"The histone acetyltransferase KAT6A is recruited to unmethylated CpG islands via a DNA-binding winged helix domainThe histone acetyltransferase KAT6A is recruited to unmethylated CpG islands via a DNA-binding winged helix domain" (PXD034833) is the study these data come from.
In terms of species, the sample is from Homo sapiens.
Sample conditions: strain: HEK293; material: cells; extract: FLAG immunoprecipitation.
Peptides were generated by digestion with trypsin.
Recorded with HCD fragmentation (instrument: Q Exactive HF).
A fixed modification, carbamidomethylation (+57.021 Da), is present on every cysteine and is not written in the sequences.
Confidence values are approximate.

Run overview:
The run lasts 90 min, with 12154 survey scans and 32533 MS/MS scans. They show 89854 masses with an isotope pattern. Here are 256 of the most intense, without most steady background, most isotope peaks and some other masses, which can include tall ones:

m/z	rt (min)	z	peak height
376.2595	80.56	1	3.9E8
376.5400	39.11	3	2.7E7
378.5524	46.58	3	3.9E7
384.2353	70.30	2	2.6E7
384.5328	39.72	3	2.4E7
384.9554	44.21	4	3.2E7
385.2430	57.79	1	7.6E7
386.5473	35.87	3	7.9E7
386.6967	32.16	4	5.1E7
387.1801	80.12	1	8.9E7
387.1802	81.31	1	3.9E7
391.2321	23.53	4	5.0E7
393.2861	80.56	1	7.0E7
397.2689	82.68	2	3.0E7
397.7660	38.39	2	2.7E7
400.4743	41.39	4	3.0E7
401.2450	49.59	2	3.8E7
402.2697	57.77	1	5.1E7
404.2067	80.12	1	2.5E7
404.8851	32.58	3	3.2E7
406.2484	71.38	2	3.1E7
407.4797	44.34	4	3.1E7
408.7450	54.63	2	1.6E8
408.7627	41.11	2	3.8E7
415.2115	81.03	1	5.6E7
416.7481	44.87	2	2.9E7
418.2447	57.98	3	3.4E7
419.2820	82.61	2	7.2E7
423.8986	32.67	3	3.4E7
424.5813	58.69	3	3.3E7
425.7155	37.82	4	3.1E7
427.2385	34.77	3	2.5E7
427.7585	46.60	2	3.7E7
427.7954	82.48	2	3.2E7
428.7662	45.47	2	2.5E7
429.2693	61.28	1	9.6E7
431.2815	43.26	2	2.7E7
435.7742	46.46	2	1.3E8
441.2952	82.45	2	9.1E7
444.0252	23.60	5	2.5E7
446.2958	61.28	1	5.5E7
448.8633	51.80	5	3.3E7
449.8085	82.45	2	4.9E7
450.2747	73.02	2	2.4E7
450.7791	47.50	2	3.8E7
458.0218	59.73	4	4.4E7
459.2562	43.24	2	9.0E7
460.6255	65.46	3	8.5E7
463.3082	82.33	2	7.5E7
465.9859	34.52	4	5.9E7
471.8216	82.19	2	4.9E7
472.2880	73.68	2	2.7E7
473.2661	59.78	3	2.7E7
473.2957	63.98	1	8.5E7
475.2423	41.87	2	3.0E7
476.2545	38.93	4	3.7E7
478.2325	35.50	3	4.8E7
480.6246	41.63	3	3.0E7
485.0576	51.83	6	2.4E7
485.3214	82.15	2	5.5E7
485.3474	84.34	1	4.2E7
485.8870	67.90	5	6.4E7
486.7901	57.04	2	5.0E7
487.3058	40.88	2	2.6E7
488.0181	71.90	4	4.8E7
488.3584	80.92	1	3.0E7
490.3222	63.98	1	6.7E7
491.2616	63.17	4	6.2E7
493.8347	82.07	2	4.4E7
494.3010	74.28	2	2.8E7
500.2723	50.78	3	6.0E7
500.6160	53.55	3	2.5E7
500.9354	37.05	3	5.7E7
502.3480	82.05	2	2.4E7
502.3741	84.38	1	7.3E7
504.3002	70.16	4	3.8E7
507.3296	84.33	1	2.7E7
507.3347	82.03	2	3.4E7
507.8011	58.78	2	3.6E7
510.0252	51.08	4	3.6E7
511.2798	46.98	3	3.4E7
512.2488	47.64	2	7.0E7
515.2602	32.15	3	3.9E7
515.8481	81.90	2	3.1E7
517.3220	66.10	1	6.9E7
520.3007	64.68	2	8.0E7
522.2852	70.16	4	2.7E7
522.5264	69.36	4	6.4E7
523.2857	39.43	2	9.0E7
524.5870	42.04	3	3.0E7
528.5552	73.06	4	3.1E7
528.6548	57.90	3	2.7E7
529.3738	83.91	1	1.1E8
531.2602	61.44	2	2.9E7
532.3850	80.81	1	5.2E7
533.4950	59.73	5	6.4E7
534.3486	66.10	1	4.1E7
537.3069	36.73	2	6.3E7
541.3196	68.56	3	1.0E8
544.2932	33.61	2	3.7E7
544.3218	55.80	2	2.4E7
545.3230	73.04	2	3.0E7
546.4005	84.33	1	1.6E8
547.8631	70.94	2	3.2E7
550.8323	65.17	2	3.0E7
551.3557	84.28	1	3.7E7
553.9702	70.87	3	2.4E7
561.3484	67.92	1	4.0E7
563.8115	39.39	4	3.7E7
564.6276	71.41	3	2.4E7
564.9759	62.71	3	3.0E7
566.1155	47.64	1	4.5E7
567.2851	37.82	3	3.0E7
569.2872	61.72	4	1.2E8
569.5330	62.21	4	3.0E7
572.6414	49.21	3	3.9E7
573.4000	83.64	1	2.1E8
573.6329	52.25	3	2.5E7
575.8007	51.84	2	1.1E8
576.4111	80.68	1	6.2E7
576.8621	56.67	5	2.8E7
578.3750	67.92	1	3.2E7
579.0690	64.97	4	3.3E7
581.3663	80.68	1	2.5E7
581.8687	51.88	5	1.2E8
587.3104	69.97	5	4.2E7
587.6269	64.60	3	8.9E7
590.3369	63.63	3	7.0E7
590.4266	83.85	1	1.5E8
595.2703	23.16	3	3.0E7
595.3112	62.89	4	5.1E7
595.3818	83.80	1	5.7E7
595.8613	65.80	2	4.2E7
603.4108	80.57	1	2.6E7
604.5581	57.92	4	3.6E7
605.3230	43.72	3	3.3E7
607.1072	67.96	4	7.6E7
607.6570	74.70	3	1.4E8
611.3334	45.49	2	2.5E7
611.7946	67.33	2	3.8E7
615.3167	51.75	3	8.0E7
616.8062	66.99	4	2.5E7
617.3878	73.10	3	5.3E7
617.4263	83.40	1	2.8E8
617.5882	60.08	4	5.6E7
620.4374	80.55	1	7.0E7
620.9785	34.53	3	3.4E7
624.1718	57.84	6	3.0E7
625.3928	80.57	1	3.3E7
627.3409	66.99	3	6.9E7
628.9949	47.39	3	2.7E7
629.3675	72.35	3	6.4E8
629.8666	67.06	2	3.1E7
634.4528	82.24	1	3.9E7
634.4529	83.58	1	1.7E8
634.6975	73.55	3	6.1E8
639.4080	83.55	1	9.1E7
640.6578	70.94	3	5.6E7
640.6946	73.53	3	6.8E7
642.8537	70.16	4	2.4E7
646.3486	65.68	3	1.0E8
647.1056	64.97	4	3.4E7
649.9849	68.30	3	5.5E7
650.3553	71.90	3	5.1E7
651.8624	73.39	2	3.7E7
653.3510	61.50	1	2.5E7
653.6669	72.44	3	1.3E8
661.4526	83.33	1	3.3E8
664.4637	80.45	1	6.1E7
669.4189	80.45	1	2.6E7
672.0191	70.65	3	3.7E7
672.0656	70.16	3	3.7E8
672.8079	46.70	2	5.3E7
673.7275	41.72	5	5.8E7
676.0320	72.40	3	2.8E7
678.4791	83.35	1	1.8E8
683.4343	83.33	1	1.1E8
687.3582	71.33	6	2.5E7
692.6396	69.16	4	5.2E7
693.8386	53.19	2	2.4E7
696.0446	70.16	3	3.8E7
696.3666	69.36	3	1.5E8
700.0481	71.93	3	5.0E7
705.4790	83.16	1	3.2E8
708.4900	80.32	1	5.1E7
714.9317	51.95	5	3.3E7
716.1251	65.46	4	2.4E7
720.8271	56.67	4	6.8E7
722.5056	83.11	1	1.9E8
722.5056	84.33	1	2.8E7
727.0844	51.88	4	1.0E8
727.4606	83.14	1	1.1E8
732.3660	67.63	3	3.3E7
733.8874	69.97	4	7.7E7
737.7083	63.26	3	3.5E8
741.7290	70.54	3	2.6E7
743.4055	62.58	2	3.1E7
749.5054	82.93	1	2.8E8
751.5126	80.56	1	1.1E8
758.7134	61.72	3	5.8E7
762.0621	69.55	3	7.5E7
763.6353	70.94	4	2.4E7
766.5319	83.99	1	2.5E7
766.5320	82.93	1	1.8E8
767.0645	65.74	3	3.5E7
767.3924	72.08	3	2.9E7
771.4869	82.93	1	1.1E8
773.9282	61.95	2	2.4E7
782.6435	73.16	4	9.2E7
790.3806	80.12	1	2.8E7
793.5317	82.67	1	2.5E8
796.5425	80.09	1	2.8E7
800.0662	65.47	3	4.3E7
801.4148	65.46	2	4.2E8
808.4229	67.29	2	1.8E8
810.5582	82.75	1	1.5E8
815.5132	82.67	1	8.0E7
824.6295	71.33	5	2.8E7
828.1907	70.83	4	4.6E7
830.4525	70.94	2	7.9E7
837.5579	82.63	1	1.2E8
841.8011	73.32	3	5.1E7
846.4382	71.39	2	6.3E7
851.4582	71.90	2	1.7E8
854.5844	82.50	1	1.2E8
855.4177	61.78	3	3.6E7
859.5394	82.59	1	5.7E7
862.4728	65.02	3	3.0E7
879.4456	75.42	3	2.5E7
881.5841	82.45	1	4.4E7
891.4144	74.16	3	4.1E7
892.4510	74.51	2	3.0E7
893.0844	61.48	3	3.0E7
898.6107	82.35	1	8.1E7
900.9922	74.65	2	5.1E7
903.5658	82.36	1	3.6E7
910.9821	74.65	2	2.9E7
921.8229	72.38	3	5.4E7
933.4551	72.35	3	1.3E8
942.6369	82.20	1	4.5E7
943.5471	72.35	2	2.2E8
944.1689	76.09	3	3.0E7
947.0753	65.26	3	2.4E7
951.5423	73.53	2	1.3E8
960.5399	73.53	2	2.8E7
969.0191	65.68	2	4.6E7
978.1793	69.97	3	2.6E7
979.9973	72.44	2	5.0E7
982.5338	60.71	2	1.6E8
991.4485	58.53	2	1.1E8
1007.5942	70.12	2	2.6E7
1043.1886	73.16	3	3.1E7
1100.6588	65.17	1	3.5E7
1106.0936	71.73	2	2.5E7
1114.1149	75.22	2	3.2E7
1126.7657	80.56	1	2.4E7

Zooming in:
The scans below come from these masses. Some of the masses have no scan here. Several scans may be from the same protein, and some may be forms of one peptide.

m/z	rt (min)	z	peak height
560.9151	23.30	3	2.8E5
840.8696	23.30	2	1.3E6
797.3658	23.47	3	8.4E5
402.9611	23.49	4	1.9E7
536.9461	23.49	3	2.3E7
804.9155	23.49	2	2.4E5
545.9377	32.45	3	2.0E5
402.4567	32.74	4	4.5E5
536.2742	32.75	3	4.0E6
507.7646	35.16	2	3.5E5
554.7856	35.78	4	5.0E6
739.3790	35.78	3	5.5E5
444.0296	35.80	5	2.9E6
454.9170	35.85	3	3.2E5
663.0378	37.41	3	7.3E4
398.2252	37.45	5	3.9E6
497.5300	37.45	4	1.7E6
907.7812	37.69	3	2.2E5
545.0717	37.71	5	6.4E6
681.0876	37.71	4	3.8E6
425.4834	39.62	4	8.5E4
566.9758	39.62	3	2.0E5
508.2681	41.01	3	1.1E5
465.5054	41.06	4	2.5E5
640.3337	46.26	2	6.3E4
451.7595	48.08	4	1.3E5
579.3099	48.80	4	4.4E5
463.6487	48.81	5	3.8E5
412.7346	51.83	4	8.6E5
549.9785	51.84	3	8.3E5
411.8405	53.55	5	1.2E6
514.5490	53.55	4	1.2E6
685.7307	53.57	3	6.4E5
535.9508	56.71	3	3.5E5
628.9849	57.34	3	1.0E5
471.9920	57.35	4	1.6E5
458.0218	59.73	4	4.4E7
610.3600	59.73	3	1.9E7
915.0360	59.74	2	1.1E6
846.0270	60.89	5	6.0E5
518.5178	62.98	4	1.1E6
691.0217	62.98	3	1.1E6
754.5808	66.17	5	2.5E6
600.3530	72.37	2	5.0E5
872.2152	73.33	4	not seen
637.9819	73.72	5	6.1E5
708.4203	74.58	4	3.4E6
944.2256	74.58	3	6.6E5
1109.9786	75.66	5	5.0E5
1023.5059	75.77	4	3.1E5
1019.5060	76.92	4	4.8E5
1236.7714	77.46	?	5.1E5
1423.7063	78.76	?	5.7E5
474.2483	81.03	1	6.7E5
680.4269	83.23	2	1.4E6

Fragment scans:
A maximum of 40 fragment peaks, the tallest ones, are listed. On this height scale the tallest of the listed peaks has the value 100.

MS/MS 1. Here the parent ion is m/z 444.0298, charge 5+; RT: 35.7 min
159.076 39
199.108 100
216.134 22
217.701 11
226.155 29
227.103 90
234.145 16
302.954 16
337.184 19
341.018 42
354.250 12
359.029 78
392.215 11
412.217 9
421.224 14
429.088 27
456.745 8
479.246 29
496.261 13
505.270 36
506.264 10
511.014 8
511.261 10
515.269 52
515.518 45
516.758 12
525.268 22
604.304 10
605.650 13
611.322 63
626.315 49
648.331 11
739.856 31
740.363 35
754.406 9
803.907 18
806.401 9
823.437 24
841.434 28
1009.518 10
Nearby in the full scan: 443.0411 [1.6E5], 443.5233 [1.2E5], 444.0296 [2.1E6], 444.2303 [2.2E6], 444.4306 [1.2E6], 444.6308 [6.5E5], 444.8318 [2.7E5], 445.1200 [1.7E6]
Fragment ions:
234.15  y2
392.22  y4
479.25  y5
626.32  y6
754.41  y7
841.43  y8
421.22  y8 2+
456.75  y9 2+
505.27  y10 2+
337.18  y10 3+
739.86  y14 2+
803.91  y15 2+
611.32  y17 3+
159.08  b2
604.30  b11 2+
216.13  y2-H2O
823.44  y8-H2O
412.22  y8-H2O 2+
496.26  y10-H2O 2+
199.11  internal-PE-CO
226.16  internal-PK
227.10  internal-PE
354.25  internal-PKK
740.36  y14 2+ isotope
Best candidate: SAPEPKKPEENPASKFSSASK
Confidence: very high
From: Eukaryotic translation initiation factor 4B (EIF4B, P23588)

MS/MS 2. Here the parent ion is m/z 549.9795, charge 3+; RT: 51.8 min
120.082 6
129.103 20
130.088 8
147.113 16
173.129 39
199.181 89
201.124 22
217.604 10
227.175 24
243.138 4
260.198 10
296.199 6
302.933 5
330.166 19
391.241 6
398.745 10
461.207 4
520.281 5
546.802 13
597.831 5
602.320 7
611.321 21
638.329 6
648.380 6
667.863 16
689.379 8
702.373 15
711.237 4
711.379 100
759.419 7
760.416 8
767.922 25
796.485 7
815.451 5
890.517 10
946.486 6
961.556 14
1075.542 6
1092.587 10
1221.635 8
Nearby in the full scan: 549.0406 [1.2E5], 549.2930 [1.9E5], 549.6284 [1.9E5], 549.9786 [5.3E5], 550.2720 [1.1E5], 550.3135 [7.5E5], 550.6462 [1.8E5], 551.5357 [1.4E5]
Fragment ions:
147.11  y1
260.20  y2
391.24  y3
520.28  y4
648.38  y5
890.52  y7
961.56  y8
1092.59  y9
546.80  y9 2+
1221.64  y10
611.32  y10 2+
667.86  y11 2+
711.38  y12 2+
767.92  y13 2+
227.18  b2
129.10  y1-H2O
130.09  y1-NH3
602.32  y10-H2O 2+
702.37  y12-H2O 2+
296.20  b3-H2O
199.18  a2
173.13  internal-LS-CO
201.12  internal-LS
330.17  internal-SLE
461.21  internal-SLEM
Best candidate: LLSLEMANKKEMLK
Confidence: very high
From: Small ribosomal subunit protein uS15m (MRPS15, P82914)

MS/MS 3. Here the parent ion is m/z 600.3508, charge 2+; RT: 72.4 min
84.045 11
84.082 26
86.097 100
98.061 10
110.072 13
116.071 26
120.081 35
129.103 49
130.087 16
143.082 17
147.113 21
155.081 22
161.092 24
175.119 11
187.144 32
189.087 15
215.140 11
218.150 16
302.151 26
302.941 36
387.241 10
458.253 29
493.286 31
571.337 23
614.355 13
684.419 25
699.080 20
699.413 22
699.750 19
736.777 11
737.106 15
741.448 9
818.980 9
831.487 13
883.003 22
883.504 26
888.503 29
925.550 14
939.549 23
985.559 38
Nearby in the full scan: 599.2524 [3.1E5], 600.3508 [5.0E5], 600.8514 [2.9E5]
Fragment ions:
175.12  y1
458.25  y3
571.34  y4
684.42  y5
831.49  y6
888.50  y7
985.56  y8
493.29  y8 2+
215.14  b2
187.14  a2
155.08  internal-PG
302.15  internal-PGF
86.10  imm L/I
120.08  imm F
Best candidate: ITPGFILPWR
Confidence: very high
From: Histone-lysine N-methyltransferase 2C (KMT2C, Q8NEZ4)

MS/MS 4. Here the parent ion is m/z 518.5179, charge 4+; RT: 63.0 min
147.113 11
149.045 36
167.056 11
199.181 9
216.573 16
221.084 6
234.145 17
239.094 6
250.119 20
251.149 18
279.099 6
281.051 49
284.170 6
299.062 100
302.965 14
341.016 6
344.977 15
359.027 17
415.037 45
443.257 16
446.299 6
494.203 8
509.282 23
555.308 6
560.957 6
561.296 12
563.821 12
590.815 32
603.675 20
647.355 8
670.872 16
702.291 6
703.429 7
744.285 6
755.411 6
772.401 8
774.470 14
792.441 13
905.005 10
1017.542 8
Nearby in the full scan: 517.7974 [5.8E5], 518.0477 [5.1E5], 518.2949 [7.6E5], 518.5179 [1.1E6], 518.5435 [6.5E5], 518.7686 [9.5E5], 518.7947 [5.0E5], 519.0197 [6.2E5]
Fragment ions:
147.11  y1
234.15  y2
446.30  y4
703.43  y6
774.47  y7
1017.54  y9
509.28  y9 2+
590.82  y10 2+
647.36  y11 2+
772.40  y13 2+
560.96  y14 3+
443.26  y8-NH3 2+
250.12  a2
Best candidate: NYLHYSLYDQAEKLVSK
Confidence: very high
From: 26S proteasome non-ATPase regulatory subunit 3 (PSMD3, O43242)

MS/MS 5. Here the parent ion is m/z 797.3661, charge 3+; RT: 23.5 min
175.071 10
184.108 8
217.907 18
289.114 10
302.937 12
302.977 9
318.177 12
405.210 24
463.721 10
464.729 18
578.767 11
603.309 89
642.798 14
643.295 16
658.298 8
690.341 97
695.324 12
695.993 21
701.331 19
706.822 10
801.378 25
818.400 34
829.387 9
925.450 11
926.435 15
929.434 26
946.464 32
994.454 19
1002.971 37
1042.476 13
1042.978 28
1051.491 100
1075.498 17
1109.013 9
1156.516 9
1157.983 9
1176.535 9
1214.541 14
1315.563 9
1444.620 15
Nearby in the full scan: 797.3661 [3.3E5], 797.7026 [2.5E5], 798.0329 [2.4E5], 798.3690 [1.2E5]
Fragment ions:
318.18  y4
405.21  y5
603.31  y7
690.34  y8
818.40  y9
946.46  y10
1075.50  y11
1002.97  y20 2+
1051.49  y21 2+
701.33  y21 3+
175.07  b2
289.11  b3
925.45  b9
1214.54  b12
658.30  b13 2+
1444.62  b14
801.38  y9-NH3
929.43  y10-NH3
464.73  y10-H2O 2+
1042.48  y21-H2O 2+
1042.98  y21-NH3 2+
Best candidate: SSNPPARSQSSDTEQQSPTSGGGK
Confidence: very high
From: Eukaryotic translation initiation factor 4B (EIF4B, P23588)

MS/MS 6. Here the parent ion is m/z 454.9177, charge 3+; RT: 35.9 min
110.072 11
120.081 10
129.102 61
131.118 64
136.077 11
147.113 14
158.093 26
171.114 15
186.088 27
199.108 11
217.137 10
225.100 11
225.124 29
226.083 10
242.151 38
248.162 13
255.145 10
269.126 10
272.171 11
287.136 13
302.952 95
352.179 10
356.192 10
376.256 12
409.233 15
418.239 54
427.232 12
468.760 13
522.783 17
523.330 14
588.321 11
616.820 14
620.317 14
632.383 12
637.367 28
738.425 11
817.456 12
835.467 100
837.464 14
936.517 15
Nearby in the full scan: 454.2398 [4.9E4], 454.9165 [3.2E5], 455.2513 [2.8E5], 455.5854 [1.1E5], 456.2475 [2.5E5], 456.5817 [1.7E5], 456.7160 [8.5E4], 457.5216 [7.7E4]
Fragment ions:
147.11  y1
248.16  y2
376.26  y3
523.33  y4
637.37  y5
738.43  y6
835.47  y7
418.24  y7 2+
936.52  y8
468.76  y8 2+
242.15  b2
356.19  b3
427.23  b4
129.10  y1-H2O
817.46  y7-H2O
409.23  y7-H2O 2+
616.82  y11-NH3 2+
225.12  b2-NH3
158.09  internal-NA-CO
171.11  internal-TP-CO
186.09  internal-NA
199.11  internal-TP
269.13  internal-NAT-H2O
287.14  internal-NAT
120.08  imm F
Best candidate: LQNATPTNFKTK
Confidence: very high
From: Testis-expressed protein 10 (TEX10, Q9NXF1)

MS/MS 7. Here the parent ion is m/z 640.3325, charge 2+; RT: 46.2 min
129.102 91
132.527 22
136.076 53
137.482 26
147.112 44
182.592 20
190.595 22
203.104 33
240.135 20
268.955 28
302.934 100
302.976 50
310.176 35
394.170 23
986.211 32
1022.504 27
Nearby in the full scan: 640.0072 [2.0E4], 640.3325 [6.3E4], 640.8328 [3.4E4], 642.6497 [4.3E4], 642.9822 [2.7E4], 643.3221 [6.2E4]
Fragment ions:
147.11  y1
310.18  y2
1022.50  y8
129.10  y1-H2O
240.14  b2-H2O
136.08  imm Y
Best candidate: KESYSIYVYK
Confidence: high
From: Histone H2B type 2-E (H2BC21, Q16778) (or a close relative)

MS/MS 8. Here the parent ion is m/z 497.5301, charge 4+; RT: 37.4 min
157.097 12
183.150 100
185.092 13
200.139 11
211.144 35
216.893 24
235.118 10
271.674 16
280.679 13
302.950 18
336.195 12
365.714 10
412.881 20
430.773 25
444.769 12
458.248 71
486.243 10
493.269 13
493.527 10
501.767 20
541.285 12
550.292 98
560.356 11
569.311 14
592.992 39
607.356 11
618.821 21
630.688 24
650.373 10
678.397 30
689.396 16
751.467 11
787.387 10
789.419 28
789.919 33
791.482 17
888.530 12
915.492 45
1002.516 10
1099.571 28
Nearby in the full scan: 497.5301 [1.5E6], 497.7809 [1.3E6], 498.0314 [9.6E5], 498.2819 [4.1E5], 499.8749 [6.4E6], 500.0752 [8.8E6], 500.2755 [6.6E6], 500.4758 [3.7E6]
Fragment ions:
560.36  y4
280.68  y4 2+
689.40  y5
915.49  y7
458.25  y7 2+
1002.52  y8
501.77  y8 2+
1099.57  y9
550.29  y9 2+
618.82  y10 2+
412.88  y10 3+
789.42  y13 2+
569.31  y14 3+
592.99  y15 3+
630.69  y16 3+
211.14  b2
751.47  b7
888.53  b8
444.77  b8 2+
271.67  y4-H2O 2+
336.20  y5-H2O 2+
541.29  y9-H2O 2+
183.15  a2
493.27  precursor-NH3 4+
157.10  internal-PS-CO
185.09  internal-PS
200.14  internal-AK
235.12  internal-HP
789.92  y13 2+ isotope
Best candidate: PLAKDLLHPSPEEEKRK
Confidence: very high
From: Small ribosomal subunit protein eS27 (RPS27, P42677)

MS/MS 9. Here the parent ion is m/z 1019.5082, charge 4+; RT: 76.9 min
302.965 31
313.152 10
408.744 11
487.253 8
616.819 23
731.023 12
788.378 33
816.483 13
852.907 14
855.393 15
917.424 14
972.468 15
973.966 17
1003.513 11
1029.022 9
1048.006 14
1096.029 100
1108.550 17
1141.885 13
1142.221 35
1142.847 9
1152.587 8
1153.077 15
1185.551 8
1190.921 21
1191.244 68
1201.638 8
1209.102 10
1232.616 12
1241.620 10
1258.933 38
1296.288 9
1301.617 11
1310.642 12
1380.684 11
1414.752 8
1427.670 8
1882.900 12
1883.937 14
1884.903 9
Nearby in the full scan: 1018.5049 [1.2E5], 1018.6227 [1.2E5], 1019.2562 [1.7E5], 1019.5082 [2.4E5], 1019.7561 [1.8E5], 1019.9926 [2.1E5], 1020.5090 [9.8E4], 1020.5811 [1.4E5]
Fragment ions:
816.48  y6
408.74  y6 2+
1232.62  y10
616.82  y10 2+
788.38  y13 2+
852.91  y14 2+
917.42  y15 2+
973.97  y16 2+
1096.03  y18 2+
731.02  y18 3+
1152.59  y19 2+
1209.10  y20 2+
1141.89  y29 3+
1190.92  y30 3+
1258.93  y32 3+
1301.62  y33 3+
487.25  internal-PFLE
1142.22  y29 3+ isotope
Best candidate: AVQGFFTSNNATRDFLLPFLEEPMDTEADLQFRPR as its M+2 isotope
Confidence: moderate
Not ruled out: AVQGFFTSNN(deam)ATRDFLLPFLEEPMDTEADLQFRPR as its M+1 isotope - very low; AVQGFFTSN(deam)NATRDFLLPFLEEPMDTEADLQFRPR as its M+1 isotope - very low
From: 26S proteasome non-ATPase regulatory subunit 3 (PSMD3, O43242)

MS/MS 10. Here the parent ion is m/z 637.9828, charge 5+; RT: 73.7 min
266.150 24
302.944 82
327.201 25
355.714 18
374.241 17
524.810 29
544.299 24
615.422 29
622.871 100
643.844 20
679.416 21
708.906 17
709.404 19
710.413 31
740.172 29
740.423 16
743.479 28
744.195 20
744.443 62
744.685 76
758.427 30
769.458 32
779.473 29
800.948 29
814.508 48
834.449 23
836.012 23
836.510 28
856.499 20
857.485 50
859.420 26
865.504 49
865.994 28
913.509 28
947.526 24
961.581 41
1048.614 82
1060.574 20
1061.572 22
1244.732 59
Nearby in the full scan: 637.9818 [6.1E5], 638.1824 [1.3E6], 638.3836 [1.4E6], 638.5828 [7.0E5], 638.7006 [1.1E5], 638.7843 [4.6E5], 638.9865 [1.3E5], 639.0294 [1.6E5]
Fragment ions:
374.24  y3
615.42  y5
743.48  y6
814.51  y7
961.58  y8
1048.61  y9
524.81  y9 2+
1244.73  y11
622.87  y11 2+
679.42  y12 2+
779.47  y14 2+
836.01  y15 2+
327.20  b3
758.43  b13 2+
836.51  y15 2+ isotope
Best candidate: LVNLQHLDLLNNKLVTLPVSFAQLKNLK
Confidence: high
From: Leucine-rich repeat-containing protein 59 (LRRC59, Q96AG4)

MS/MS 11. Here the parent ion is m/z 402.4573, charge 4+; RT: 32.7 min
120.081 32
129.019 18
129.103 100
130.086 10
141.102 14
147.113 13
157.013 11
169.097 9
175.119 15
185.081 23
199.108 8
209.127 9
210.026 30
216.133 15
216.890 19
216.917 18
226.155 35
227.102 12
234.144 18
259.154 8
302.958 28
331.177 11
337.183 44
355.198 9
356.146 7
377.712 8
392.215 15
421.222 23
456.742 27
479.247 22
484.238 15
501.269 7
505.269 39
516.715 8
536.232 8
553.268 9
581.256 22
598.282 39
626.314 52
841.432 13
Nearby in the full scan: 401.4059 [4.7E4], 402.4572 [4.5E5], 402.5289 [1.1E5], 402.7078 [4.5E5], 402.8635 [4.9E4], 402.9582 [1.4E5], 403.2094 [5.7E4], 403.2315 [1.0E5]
Compared with scan 1, the neutral mass is about 609.31 Da lighter. Shared peaks include that scan's y4, y5, y6, y8, y8 2+, y9 2+, y10 2+ and y10 3+.
Fragment ions:
147.11  y1
234.14  y2
392.22  y4
479.25  y5
626.31  y6
377.71  y7 2+
841.43  y8
421.22  y8 2+
456.74  y9 2+
505.27  y10 2+
337.18  y10 3+
226.16  b2
355.20  b3
484.24  b4
598.28  b5
129.10  y1-H2O
130.09  y1-NH3
216.13  y2-H2O
209.13  b2-NH3
169.10  b3-H2O 2+
581.26  b5-NH3
199.11  internal-PE-CO
227.10  internal-PE
356.15  internal-PEE
120.08  imm F
Best candidate: KPEENPASKFSSASK
Confidence: very high
From: Eukaryotic translation initiation factor 4B (EIF4B, P23588)

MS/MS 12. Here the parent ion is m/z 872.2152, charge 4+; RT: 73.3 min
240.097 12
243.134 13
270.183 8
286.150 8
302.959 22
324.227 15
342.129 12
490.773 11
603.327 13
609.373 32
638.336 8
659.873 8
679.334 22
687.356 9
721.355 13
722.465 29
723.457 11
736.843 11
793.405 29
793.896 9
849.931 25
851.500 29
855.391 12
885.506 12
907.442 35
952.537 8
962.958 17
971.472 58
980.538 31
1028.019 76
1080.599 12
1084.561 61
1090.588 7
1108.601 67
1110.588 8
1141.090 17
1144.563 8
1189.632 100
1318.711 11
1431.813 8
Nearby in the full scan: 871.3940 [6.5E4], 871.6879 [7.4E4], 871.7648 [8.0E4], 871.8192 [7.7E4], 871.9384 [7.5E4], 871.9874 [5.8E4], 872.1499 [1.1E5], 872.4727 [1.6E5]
Fragment ions:
687.36  y5
679.33  y10 2+
736.84  y11 2+
849.93  y13 2+
907.44  y14 2+
971.47  y15 2+
1028.02  y16 2+
1084.56  y17 2+
1141.09  y18 2+
1189.63  y19 2+
793.41  y19 3+
286.15  b2
609.37  b5
722.47  b6
851.50  b7
980.54  b8
490.77  b8 2+
1108.60  b9
603.33  b10 2+
1318.71  b11
659.87  b11 2+
1431.81  b12
962.96  y15-NH3 2+
1090.59  b9-H2O
885.51  b15-H2O 2+
1080.60  a9
243.13  internal-LE
324.23  internal-PLL
Best candidate: ERPLLLEEQPLLLQDLLDQERQEQQQQR
Confidence: very high
From: Histone-lysine N-methyltransferase 2C (KMT2C, Q8NEZ4)

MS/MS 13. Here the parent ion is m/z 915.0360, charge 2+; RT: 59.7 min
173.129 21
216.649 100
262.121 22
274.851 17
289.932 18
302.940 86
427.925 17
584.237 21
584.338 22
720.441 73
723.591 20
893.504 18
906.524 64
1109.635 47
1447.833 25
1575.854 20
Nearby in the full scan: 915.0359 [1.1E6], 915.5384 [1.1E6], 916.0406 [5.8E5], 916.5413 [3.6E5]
Fragment ions:
720.44  y6
1447.83  y12
1109.64  b9
906.52  precursor-NH3 2+
Best candidate: PRKIEEIKDFLLTAR
Confidence: low
From: Large ribosomal subunit protein eL38 (RPL38, P63173), if the peptide is right

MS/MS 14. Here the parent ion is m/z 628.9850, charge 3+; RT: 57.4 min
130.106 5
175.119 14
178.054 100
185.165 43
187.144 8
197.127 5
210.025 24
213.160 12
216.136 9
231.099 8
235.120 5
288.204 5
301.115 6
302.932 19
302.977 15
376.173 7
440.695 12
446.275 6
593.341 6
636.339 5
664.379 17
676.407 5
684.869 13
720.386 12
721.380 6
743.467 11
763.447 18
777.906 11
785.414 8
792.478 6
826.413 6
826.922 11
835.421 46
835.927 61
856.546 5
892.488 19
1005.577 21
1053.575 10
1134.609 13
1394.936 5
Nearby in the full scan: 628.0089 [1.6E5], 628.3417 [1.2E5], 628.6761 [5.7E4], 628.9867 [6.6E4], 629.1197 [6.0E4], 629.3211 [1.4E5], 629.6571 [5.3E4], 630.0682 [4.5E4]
Fragment ions:
175.12  y1
288.20  y2
676.41  y5
763.45  y6
892.49  y7
1005.58  y8
1134.61  y9
636.34  y10 2+
684.87  y11 2+
720.39  y12 2+
777.91  y13 2+
835.42  y14 2+
216.14  b2
376.17  b7 2+
440.70  b8 2+
826.41  y14-H2O 2+
826.92  y14-H2O 2+ isotope
835.93  y14 2+ isotope
Best candidate: SKDDAPHELESQFILR
Confidence: very high
From: Transcription initiation factor TFIID subunit 7 (TAF7, Q15545)
Probably co-isolated: VITEEEKNFKAFASLR [z=3] - b2 213.16, y4 446.28, y5 593.34, y6 664.38, y7 792.48

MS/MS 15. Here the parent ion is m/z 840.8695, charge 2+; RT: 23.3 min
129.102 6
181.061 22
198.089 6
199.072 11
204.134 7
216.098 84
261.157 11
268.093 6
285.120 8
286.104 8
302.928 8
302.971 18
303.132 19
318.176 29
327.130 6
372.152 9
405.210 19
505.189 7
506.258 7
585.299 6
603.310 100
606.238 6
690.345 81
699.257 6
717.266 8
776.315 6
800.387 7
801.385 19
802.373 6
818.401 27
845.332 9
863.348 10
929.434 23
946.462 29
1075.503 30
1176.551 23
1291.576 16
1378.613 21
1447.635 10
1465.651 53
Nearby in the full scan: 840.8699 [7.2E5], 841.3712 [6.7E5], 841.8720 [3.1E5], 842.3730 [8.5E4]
Compared with scan 5, this peptide measures about 709.35 Da lighter. The peaks in common include scan 5's y4, y5, y7, y8, y9, y10 and y11. Shifted by that mass: scan 5's b9 to 216.10 (b2 here), b12 to 505.19 (b5 here).
Fragment ions:
204.13  y2
261.16  y3
318.18  y4
405.21  y5
506.26  y6
603.31  y7
690.35  y8
818.40  y9
946.46  y10
1075.50  y11
1176.55  y12
1291.58  y13
1378.61  y14
1465.65  y15
216.10  b2
303.13  b3
505.19  b5
606.24  b6
863.35  b8
129.10  y1-H2O
585.30  y7-H2O
800.39  y9-H2O
801.39  y9-NH3
929.43  y10-NH3
1447.64  y15-H2O
198.09  b2-H2O
199.07  b2-NH3
285.12  b3-H2O
286.10  b3-NH3
372.15  b4-H2O
717.27  b7-H2O
845.33  b8-H2O
Best candidate: SQSSDTEQQSPTSGGGK
Confidence: very high
From: Eukaryotic translation initiation factor 4B (EIF4B, P23588)

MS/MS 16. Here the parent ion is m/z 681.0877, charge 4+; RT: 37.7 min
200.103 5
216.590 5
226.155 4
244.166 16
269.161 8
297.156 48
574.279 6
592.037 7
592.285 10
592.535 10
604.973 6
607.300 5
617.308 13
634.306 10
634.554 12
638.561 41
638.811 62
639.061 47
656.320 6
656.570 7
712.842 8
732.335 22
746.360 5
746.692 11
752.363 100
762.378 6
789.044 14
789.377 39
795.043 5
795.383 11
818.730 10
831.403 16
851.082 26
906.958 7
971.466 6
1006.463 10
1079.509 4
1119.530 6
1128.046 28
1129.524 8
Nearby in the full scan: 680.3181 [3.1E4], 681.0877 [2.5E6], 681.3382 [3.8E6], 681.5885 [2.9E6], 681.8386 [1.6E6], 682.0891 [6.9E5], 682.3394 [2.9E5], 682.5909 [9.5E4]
Fragment ions:
244.17  y2
617.31  y6
732.34  y7
831.40  y8
906.96  y17 2+
604.97  y17 3+
971.47  y18 2+
1079.51  y20 2+
1128.05  y21 2+
752.36  y21 3+
795.04  y22 3+
818.73  y23 3+
851.08  y24 3+
638.56  y24 4+
656.32  y25 4+
638.81  b13 2+
226.16  y2-H2O
1119.53  y21-NH3 2+
762.38  b8-H2O
200.10  internal-AQ
297.16  internal-PAQ
656.57  y25 4+ isotope
795.38  y22 3+ isotope
Best candidate: VAPAQPSEEGPGRKDENKVDGMNAPK
Confidence: high
From: Eukaryotic translation initiation factor 4B (EIF4B, P23588)

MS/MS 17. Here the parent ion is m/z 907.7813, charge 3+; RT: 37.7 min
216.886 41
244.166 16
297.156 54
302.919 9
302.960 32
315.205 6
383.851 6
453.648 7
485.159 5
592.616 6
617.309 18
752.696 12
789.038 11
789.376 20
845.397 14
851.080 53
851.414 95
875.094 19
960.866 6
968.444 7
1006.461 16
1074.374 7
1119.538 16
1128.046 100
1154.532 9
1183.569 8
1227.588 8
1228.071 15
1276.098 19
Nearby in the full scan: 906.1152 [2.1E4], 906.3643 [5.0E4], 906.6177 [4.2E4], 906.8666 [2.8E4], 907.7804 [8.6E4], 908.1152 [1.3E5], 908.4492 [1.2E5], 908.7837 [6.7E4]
The same neutral mass as scan 16, at another charge and at about the same time. The peaks in common include that scan's y2, y6, y21 2+ and y24 3+.
Fragment ions:
244.17  y2
315.21  y3
617.31  y6
1128.05  y21 2+
1227.59  y23 2+
1276.10  y24 2+
851.08  y24 3+
1119.54  y21-NH3 2+
1183.57  y22-NH3 2+
297.16  internal-PAQ
851.41  y24 3+ isotope
Best candidate: VAPAQPSEEGPGRKDENKVDGMNAPK
Confidence: low
From: Eukaryotic translation initiation factor 4B (EIF4B, P23588), if the peptide is right

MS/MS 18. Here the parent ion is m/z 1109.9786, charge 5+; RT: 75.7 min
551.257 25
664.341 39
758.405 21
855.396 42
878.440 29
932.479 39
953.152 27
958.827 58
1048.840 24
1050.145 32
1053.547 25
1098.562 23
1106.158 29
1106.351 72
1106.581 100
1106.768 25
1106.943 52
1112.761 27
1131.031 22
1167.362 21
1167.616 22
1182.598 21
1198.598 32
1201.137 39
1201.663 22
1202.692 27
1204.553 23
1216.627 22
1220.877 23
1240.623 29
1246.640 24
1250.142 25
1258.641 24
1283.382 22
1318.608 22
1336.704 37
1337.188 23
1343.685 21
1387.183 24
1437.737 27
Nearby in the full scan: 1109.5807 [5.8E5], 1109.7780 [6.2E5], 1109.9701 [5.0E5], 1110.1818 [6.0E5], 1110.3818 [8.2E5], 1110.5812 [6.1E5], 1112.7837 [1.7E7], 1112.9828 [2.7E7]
Fragment ions: -
Best candidate: unknown

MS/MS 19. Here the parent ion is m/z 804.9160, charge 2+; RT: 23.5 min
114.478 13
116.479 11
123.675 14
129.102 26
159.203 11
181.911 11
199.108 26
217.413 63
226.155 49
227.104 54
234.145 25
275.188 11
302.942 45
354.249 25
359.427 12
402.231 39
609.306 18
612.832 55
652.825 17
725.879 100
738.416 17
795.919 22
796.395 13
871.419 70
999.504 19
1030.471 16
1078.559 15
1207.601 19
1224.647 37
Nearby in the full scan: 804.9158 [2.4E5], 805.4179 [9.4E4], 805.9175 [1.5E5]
Fragment ions:
234.15  y2
402.23  y4
871.42  y8
999.50  y9
1224.65  y11
612.83  y11 2+
725.88  y13 2+
738.42  b7
1207.60  b11
652.83  b12 2+
129.10  y1-H2O
795.92  precursor-H2O 2+
796.40  precursor-NH3 2+
199.11  internal-PE-CO
226.16  internal-PK
227.10  internal-PE
354.25  internal-PKK
Best candidate: SAPEPKKPEENPASK
Confidence: very high
From: Eukaryotic translation initiation factor 4B (EIF4B, P23588)

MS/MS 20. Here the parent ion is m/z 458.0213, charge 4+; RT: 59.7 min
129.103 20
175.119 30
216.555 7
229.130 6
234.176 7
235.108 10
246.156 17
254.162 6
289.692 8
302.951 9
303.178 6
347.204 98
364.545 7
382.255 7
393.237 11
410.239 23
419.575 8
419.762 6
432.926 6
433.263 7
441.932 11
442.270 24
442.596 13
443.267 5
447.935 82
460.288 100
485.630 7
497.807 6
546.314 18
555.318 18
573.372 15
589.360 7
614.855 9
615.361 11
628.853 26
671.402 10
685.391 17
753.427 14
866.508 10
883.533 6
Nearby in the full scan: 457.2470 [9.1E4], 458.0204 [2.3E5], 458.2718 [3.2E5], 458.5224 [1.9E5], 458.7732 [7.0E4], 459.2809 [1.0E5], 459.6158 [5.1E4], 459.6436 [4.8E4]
Fragment ions:
175.12  y1
246.16  y2
347.20  y3
460.29  y4
573.37  y5
254.16  b2
382.26  b3
753.43  b6
866.51  b7
497.81  b8 2+
555.32  b9 2+
628.85  b10 2+
419.58  b10 3+
685.39  b11 2+
229.13  y2-NH3
443.27  y4-NH3
546.31  b9-H2O 2+
Best candidate: PRKIEEIKDFLLTAR
Confidence: very high
From: Large ribosomal subunit protein eL38 (RPL38, P63173)

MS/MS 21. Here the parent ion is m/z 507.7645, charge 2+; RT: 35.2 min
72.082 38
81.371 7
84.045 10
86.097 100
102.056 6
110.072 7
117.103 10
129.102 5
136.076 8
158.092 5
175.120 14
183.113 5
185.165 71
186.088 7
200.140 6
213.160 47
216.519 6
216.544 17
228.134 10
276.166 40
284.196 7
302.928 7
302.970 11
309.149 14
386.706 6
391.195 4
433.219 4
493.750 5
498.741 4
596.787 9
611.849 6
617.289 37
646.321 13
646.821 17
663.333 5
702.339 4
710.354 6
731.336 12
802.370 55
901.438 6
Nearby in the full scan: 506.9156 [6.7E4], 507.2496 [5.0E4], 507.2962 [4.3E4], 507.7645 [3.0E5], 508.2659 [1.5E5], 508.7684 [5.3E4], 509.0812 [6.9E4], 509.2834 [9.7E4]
Fragment ions:
175.12  y1
276.17  y2
391.20  y3
617.29  y5
309.15  y5 2+
731.34  y6
802.37  y7
901.44  y8
213.16  b2
284.20  b3
158.09  y1-NH3
185.17  a2
186.09  internal-AN
72.08  imm V
84.05  imm E-H2O
86.10  imm L/I
102.06  imm E
Best candidate: IVANPEDTR
Confidence: very high
From: Small ribosomal subunit protein uS15m (MRPS15, P82914)

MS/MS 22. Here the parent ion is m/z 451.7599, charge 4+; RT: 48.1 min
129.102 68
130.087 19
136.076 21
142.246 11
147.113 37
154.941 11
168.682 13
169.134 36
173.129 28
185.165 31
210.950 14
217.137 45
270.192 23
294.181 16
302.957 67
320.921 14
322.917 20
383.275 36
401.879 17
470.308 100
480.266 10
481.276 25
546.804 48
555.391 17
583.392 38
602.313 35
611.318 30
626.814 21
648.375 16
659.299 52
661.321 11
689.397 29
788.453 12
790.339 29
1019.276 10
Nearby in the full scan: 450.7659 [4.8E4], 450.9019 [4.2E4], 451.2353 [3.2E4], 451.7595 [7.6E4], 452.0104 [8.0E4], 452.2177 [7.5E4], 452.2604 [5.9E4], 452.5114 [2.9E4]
Against scan 2, the neutral mass is about 156.09 Da heavier. Recurring here: scan 2's y1, y5, y9 2+ and y10 2+. Shifted by that mass: that scan's b2 to 383.28 (b3 here).
Fragment ions:
147.11  y1
648.38  y5
481.28  y8 2+
546.80  y9 2+
611.32  y10 2+
270.19  b2
383.28  b3
470.31  b4
583.39  b5
129.10  y1-H2O
130.09  y1-NH3
602.31  y10-H2O 2+
Best candidate: RLLSLEMANKKEMLK
Confidence: very high
From: Small ribosomal subunit protein uS15m (MRPS15, P82914)

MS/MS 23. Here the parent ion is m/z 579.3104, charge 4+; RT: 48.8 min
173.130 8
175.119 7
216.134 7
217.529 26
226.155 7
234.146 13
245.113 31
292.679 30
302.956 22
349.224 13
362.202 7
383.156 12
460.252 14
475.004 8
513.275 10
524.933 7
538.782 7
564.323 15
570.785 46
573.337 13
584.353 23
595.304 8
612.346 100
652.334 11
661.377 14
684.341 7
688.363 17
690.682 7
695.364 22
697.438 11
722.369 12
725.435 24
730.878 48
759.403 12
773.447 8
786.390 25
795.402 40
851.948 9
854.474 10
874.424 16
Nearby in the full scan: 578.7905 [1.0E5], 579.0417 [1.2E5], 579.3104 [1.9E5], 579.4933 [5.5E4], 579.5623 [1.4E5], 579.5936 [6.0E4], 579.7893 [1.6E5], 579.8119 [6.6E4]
Fragment ions:
234.15  y2
362.20  y3
595.30  y10 2+
695.36  y12 2+
730.88  y13 2+
795.40  y14 2+
851.95  y15 2+
513.28  b5
612.35  b6
725.44  b7
854.47  b8
216.13  y2-H2O
722.37  y13-NH3 2+
786.39  y14-H2O 2+
584.35  a6
697.44  a7
Best candidate: AIRDGVIEASINHEKGYVQSK
Confidence: high
From: 26S proteasome non-ATPase regulatory subunit 3 (PSMD3, O43242)

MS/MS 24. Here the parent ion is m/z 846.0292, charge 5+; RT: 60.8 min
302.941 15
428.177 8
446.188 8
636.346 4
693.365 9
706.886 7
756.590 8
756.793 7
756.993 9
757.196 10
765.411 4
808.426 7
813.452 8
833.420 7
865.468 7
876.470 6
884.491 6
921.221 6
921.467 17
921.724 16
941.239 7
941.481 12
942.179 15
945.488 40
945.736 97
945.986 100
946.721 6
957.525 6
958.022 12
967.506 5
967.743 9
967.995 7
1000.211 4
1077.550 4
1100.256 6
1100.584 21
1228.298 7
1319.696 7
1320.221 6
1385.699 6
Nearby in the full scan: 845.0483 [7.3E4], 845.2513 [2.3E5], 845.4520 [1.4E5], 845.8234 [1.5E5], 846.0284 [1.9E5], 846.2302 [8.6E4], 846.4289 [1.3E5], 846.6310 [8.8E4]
Fragment ions:
884.49  y16 2+
958.02  y17 2+
Best candidate: LPNTYPNSSSPGPGGLGGSVHYATM(ox)ARSAVRPASLNLNRSR
Confidence: very low
Not ruled out: INAANYASVKTPALIVYGDQDPMGQTSFEHLKQ(deam)LPNHR as its M+1 isotope - very low; INAANYASVKTPALIVYGDQDPMGQTSFEHLKQLPN(deam)HR as its M+1 isotope - very low; IN(deam)AANYASVKTPALIVYGDQDPMGQTSFEHLKQLPNHR as its M+1 isotope - very low

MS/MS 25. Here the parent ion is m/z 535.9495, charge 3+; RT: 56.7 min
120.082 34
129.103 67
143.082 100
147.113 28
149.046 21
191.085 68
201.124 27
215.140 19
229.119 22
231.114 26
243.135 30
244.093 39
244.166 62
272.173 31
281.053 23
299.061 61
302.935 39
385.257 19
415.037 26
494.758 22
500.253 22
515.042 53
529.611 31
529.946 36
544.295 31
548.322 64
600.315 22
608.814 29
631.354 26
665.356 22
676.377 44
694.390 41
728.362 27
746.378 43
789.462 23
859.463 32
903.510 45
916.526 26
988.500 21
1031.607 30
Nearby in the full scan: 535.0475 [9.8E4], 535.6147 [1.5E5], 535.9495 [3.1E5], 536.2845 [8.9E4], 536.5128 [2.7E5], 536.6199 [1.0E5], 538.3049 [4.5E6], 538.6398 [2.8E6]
Fragment ions:
272.17  y2
385.26  y3
548.32  y4
676.38  y5
789.46  y6
903.51  y7
1031.61  y8
694.39  y11 2+
191.09  a2
529.95  precursor-H2O 3+
Best candidate: SMNEIKNLQYLPR
Confidence: high
Not ruled out: QFLEVELDQAREK as its M+1 isotope - very low
From: Lysine-specific demethylase 9 (RSBN1, Q5VWQ0)

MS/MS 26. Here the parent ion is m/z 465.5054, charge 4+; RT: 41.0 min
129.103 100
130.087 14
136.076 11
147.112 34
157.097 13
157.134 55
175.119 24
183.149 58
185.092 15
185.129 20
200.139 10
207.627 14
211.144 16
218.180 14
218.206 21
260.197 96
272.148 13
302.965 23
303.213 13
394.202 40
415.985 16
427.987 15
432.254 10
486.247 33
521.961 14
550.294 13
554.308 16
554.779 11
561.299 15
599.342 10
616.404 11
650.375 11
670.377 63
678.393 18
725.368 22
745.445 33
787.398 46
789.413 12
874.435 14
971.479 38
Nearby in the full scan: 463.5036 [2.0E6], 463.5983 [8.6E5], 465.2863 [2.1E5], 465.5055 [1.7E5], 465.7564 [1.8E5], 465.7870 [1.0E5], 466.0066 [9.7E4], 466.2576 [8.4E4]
Against scan 8, the neutral mass is about 128.10 Da lighter. Recurring here: scan 8's b2. Moved by the same mass, divided by the ion's charge: scan 8's y4 to 432.25 (y3 here), y5 to 561.30 (y4 here), y7 to 787.40 (y6 here), y7 2+ to 394.20 (y6 2+ here), y8 to 874.44 (y7 here).
Fragment ions:
175.12  y1
303.21  y2
432.25  y3
561.30  y4
787.40  y6
394.20  y6 2+
874.44  y7
971.48  y8
486.25  y8 2+
554.78  y9 2+
725.37  y12 2+
789.41  y13 2+
550.29  y14 3+
211.14  b2
207.63  y3-H2O 2+
272.15  y4-H2O 2+
183.15  a2
Best candidate: PLAKDLLHPSPEEEKR
Confidence: very high
From: Small ribosomal subunit protein eS27 (RPS27, P42677)

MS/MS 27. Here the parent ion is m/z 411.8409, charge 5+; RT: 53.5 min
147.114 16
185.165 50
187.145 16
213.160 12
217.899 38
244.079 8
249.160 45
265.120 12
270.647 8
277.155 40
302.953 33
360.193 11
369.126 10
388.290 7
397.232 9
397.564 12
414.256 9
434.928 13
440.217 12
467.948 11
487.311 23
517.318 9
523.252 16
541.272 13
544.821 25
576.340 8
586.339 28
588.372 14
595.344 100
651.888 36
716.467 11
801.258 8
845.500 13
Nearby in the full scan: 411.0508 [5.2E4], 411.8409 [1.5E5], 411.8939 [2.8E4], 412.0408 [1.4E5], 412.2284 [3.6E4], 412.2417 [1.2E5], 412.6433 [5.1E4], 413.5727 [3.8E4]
Fragment ions:
147.11  y1
388.29  y3
588.37  y5
716.47  y6
845.50  y7
487.31  y8 2+
544.82  y9 2+
595.34  y10 2+
397.23  y10 3+
651.89  y11 2+
434.93  y11 3+
467.95  y12 3+
277.16  b2
440.22  b3
541.27  b4
414.26  y7-H2O 2+
586.34  y10-H2O 2+
523.25  b4-H2O
249.16  a2
185.17  internal-LV-CO
213.16  internal-LV
265.12  internal-YT
397.56  y10 3+ isotope
Best candidate: YLYTLVITDKEKAEKLK
Confidence: very high
From: Large ribosomal subunit protein eL38 (RPL38, P63173)

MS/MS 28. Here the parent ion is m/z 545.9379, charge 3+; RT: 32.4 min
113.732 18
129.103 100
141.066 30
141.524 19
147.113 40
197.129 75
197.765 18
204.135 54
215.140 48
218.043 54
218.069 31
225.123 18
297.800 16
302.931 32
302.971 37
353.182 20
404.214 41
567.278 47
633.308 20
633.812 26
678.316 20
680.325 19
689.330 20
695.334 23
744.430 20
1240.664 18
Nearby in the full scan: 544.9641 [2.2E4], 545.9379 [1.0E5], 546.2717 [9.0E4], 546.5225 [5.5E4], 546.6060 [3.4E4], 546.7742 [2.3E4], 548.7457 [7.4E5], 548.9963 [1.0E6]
Fragment ions:
147.11  y1
204.14  y2
404.21  y4
567.28  y5
695.33  y6
633.31  y11 2+
129.10  y1-H2O
678.32  y6-NH3
225.12  b2-H2O
353.18  b3-H2O
215.14  a2
633.81  y11 2+ isotope
Best candidate: ELQKANQEQYAEGK
Confidence: high
From: Mortality factor 4-like protein 1 (MORF4L1, Q9UBU8)

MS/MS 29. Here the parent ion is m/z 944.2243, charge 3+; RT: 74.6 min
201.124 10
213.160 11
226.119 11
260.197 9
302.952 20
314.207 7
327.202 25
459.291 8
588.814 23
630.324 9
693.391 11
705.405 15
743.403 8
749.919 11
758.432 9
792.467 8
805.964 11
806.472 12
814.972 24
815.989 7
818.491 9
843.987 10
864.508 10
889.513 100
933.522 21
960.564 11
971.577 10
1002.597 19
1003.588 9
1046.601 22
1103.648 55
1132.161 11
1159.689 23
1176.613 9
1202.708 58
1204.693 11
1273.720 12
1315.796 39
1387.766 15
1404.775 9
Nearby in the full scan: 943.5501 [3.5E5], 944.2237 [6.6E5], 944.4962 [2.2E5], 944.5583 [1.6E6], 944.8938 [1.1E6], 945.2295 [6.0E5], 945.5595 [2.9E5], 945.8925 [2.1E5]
Relative to scan 10, this peptide measures about 355.23 Da lighter. Shared peaks include scan 10's b3 and b13 2+. Moved by the same mass: that scan's y5 to 260.20 (y2 here), y7 to 459.29 (y4 here), y9 to 693.39 (y6 here), y11 to 889.51 (y8 here).
Fragment ions:
260.20  y2
459.29  y4
693.39  y6
792.47  y7
889.51  y8
1002.60  y9
1103.65  y10
1202.71  y11
1315.80  y12
1132.16  y20 2+
213.16  b2
327.20  b3
705.41  b6
818.49  b7
933.52  b8
1046.60  b9
1159.69  b10
1273.72  b11
1387.77  b12
758.43  b13 2+
814.97  b14 2+
864.51  b15 2+
971.58  b17 2+
749.92  b13-NH3 2+
805.96  b14-H2O 2+
806.47  b14-NH3 2+
201.12  internal-VT
314.21  internal-LVT
630.32  internal-PVSFAQ
Best candidate: LVNLQHLDLLNNKLVTLPVSFAQLK
Confidence: very high
From: Leucine-rich repeat-containing protein 59 (LRRC59, Q96AG4)

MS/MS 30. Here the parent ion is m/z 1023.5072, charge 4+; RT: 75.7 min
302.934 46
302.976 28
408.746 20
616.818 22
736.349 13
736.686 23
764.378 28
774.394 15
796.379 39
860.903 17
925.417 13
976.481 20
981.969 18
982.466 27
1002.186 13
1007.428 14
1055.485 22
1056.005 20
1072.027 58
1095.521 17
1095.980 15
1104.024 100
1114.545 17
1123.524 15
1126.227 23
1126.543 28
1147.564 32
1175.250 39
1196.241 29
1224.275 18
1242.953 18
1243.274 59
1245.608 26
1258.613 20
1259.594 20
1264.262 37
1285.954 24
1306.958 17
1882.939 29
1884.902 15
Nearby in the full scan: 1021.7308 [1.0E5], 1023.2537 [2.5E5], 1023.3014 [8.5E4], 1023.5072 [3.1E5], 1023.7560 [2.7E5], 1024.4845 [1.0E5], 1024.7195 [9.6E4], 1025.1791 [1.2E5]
Fragment ions:
408.75  y6 2+
616.82  y10 2+
796.38  y13 2+
860.90  y14 2+
925.42  y15 2+
981.97  y16 2+
1055.49  y17 2+
1104.02  y18 2+
736.35  y18 3+
1196.24  y30 3+
1264.26  y32 3+
1306.96  y33 3+
1882.94  b17
1114.55  y9-NH3
764.38  y13-CH4SO 2+
1072.03  y18-CH4SO 2+
1095.52  y18-NH3 2+
736.69  y18 3+ isotope
982.47  y16 2+ isotope
Best candidate: AVQGFFTSNNATRDFLLPFLEEPM(ox)DTEADLQFRPR as its M+2 isotope
Confidence: high
From: 26S proteasome non-ATPase regulatory subunit 3 (PSMD3, O43242)

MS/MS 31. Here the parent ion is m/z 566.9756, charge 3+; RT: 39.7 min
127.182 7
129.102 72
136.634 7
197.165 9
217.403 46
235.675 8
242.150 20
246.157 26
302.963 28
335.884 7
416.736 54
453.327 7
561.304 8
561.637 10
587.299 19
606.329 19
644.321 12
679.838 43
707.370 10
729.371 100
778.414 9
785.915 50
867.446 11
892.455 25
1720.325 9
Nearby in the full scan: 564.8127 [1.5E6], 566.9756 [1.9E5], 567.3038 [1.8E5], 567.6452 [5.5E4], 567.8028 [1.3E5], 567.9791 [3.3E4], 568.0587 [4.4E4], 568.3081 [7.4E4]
Fragment ions:
246.16  y2
416.74  y7 2+
587.30  y10 2+
644.32  y11 2+
679.84  y12 2+
729.37  y13 2+
785.92  y14 2+
606.33  b11 2+
561.30  precursor-NH3 3+
561.64  precursor-NH3 3+ isotope
Best candidate: KIVANPEDTRSLEAR
Confidence: very high
From: Small ribosomal subunit protein uS15m (MRPS15, P82914)

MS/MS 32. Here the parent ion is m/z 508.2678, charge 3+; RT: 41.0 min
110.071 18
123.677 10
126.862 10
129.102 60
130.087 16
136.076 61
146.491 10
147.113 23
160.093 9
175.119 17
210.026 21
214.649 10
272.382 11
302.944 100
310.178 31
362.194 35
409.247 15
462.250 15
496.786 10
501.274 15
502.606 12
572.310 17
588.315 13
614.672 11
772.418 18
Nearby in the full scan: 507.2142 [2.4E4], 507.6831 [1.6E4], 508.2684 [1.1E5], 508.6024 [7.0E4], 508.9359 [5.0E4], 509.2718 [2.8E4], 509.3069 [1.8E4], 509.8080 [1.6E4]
Fragment ions:
147.11  y1
310.18  y2
409.25  y3
572.31  y4
772.42  y6
501.27  b4
588.32  b5
129.10  y1-H2O
130.09  y1-NH3
136.08  imm Y
Best candidate: SRKESYSIYVYK
Confidence: very high
From: Histone H2B type 2-E (H2BC21, Q16778) (or a close relative)

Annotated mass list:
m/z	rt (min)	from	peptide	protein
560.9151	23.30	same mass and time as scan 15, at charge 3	SQSSDTEQQSPTSGGGK	EIF4B
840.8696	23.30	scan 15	SQSSDTEQQSPTSGGGK	EIF4B
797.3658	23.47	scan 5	SSNPPARSQSSDTEQQSPTSGGGK	EIF4B
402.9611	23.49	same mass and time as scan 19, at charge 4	SAPEPKKPEENPASK	EIF4B
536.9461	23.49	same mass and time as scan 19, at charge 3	SAPEPKKPEENPASK	EIF4B
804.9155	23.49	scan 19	SAPEPKKPEENPASK	EIF4B
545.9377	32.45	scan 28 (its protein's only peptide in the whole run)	ELQKANQEQYAEGK	MORF4L1 (rests on one peptide)
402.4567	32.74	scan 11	KPEENPASKFSSASK	EIF4B
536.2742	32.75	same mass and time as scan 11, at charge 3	KPEENPASKFSSASK	EIF4B
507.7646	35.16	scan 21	IVANPEDTR	MRPS15
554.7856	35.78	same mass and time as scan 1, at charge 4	SAPEPKKPEENPASKFSSASK	EIF4B
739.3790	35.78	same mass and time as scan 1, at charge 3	SAPEPKKPEENPASKFSSASK	EIF4B
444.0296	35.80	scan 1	SAPEPKKPEENPASKFSSASK	EIF4B
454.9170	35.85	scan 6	LQNATPTNFKTK	TEX10
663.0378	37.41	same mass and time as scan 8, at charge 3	PLAKDLLHPSPEEEKRK	RPS27
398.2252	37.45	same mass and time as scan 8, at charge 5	PLAKDLLHPSPEEEKRK	RPS27
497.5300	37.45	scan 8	PLAKDLLHPSPEEEKRK	RPS27
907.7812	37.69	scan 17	VAPAQPSEEGPGRKDENKVDGMNAPK (uncertain)	EIF4B, if the peptide is right
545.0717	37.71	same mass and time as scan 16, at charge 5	VAPAQPSEEGPGRKDENKVDGMNAPK	EIF4B
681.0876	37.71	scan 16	VAPAQPSEEGPGRKDENKVDGMNAPK	EIF4B
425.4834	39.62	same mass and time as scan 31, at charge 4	KIVANPEDTRSLEAR	MRPS15
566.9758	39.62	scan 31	KIVANPEDTRSLEAR	MRPS15
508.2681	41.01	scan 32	SRKESYSIYVYK	H2BC21 (or a close relative)
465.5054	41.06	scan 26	PLAKDLLHPSPEEEKR	RPS27
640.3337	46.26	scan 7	KESYSIYVYK	H2BC21 (or a close relative)
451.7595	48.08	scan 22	RLLSLEMANKKEMLK	MRPS15
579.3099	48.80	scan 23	AIRDGVIEASINHEKGYVQSK	PSMD3
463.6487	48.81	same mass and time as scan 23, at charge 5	AIRDGVIEASINHEKGYVQSK	PSMD3
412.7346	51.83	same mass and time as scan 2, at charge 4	LLSLEMANKKEMLK	MRPS15
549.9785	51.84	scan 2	LLSLEMANKKEMLK	MRPS15
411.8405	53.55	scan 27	YLYTLVITDKEKAEKLK	RPL38
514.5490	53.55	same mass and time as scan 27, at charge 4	YLYTLVITDKEKAEKLK	RPL38
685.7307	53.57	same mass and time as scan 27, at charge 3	YLYTLVITDKEKAEKLK	RPL38
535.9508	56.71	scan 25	SMNEIKNLQYLPR	RSBN1
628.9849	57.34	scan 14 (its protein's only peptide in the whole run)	SKDDAPHELESQFILR	TAF7 (rests on one peptide)
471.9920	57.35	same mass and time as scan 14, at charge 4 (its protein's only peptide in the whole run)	SKDDAPHELESQFILR	TAF7 (rests on one peptide)
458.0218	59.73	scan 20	PRKIEEIKDFLLTAR	RPL38
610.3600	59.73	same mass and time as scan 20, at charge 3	PRKIEEIKDFLLTAR	RPL38
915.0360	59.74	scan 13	PRKIEEIKDFLLTAR (uncertain)	RPL38, if the peptide is right
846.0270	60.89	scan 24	LPNTYPNSSSPGPGGLGGSVHYATM(ox)ARSAVRPASLNLNRSR (only a guess)	-
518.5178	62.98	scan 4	NYLHYSLYDQAEKLVSK	PSMD3
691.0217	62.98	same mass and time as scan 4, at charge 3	NYLHYSLYDQAEKLVSK	PSMD3
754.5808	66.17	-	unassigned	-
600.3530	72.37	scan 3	ITPGFILPWR	KMT2C
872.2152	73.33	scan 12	ERPLLLEEQPLLLQDLLDQERQEQQQQR	KMT2C
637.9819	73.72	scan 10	LVNLQHLDLLNNKLVTLPVSFAQLKNLK	LRRC59
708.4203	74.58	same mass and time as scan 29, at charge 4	LVNLQHLDLLNNKLVTLPVSFAQLK	LRRC59
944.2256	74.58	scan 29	LVNLQHLDLLNNKLVTLPVSFAQLK	LRRC59
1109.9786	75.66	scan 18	unassigned	-
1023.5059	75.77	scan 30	AVQGFFTSNNATRDFLLPFLEEPM(ox)DTEADLQFRPR as its M+2 isotope	PSMD3
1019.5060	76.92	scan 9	AVQGFFTSNNATRDFLLPFLEEPMDTEADLQFRPR as its M+2 isotope (uncertain)	PSMD3
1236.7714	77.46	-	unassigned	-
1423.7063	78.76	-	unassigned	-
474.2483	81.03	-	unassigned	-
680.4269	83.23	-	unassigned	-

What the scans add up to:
- Scans 1, 5, 11, 15, 16 and 19: 6 peptides of Eukaryotic translation initiation factor 4B (EIF4B, P23588). These scans cover residues 488-537 and 572-592 of its 611 residues. Scan 17 may belong here too.
- Scans 2, 21, 22 and 31: 4 peptides of Small ribosomal subunit protein uS15m (MRPS15, P82914). These scans cover residues 91-105 and 114-128 of its 257 residues.
- Scans 3 and 12: 2 peptides of Histone-lysine N-methyltransferase 2C (KMT2C, Q8NEZ4). These scans cover residues 155-164 and 3043-3070 of its 4911 residues.
- Scans 4, 9, 23 and 30: 3 peptides of 26S proteasome non-ATPase regulatory subunit 3 (PSMD3, O43242). These scans cover residues 116-150, 257-273 and 441-461 of its 534 residues.
- Scans 7 and 32: 2 peptides of Histone H2B type 2-E (H2BC21, Q16778). These scans cover residues 33-44 of its 126 residues. Each could also come from a close relative.
- Scans 8 and 26: 2 peptides of Small ribosomal subunit protein eS27 (RPS27, P42677). These scans cover residues 2-18 of its 84 residues.
- Scans 10 and 29: 2 peptides of Leucine-rich repeat-containing protein 59 (LRRC59, Q96AG4). These scans cover residues 84-111 of its 307 residues.
- Scans 20 and 27: 2 peptides of Large ribosomal subunit protein eL38 (RPL38, P63173). These scans cover residues 2-16 and 41-57 of its 70 residues. Scan 13 may belong here too.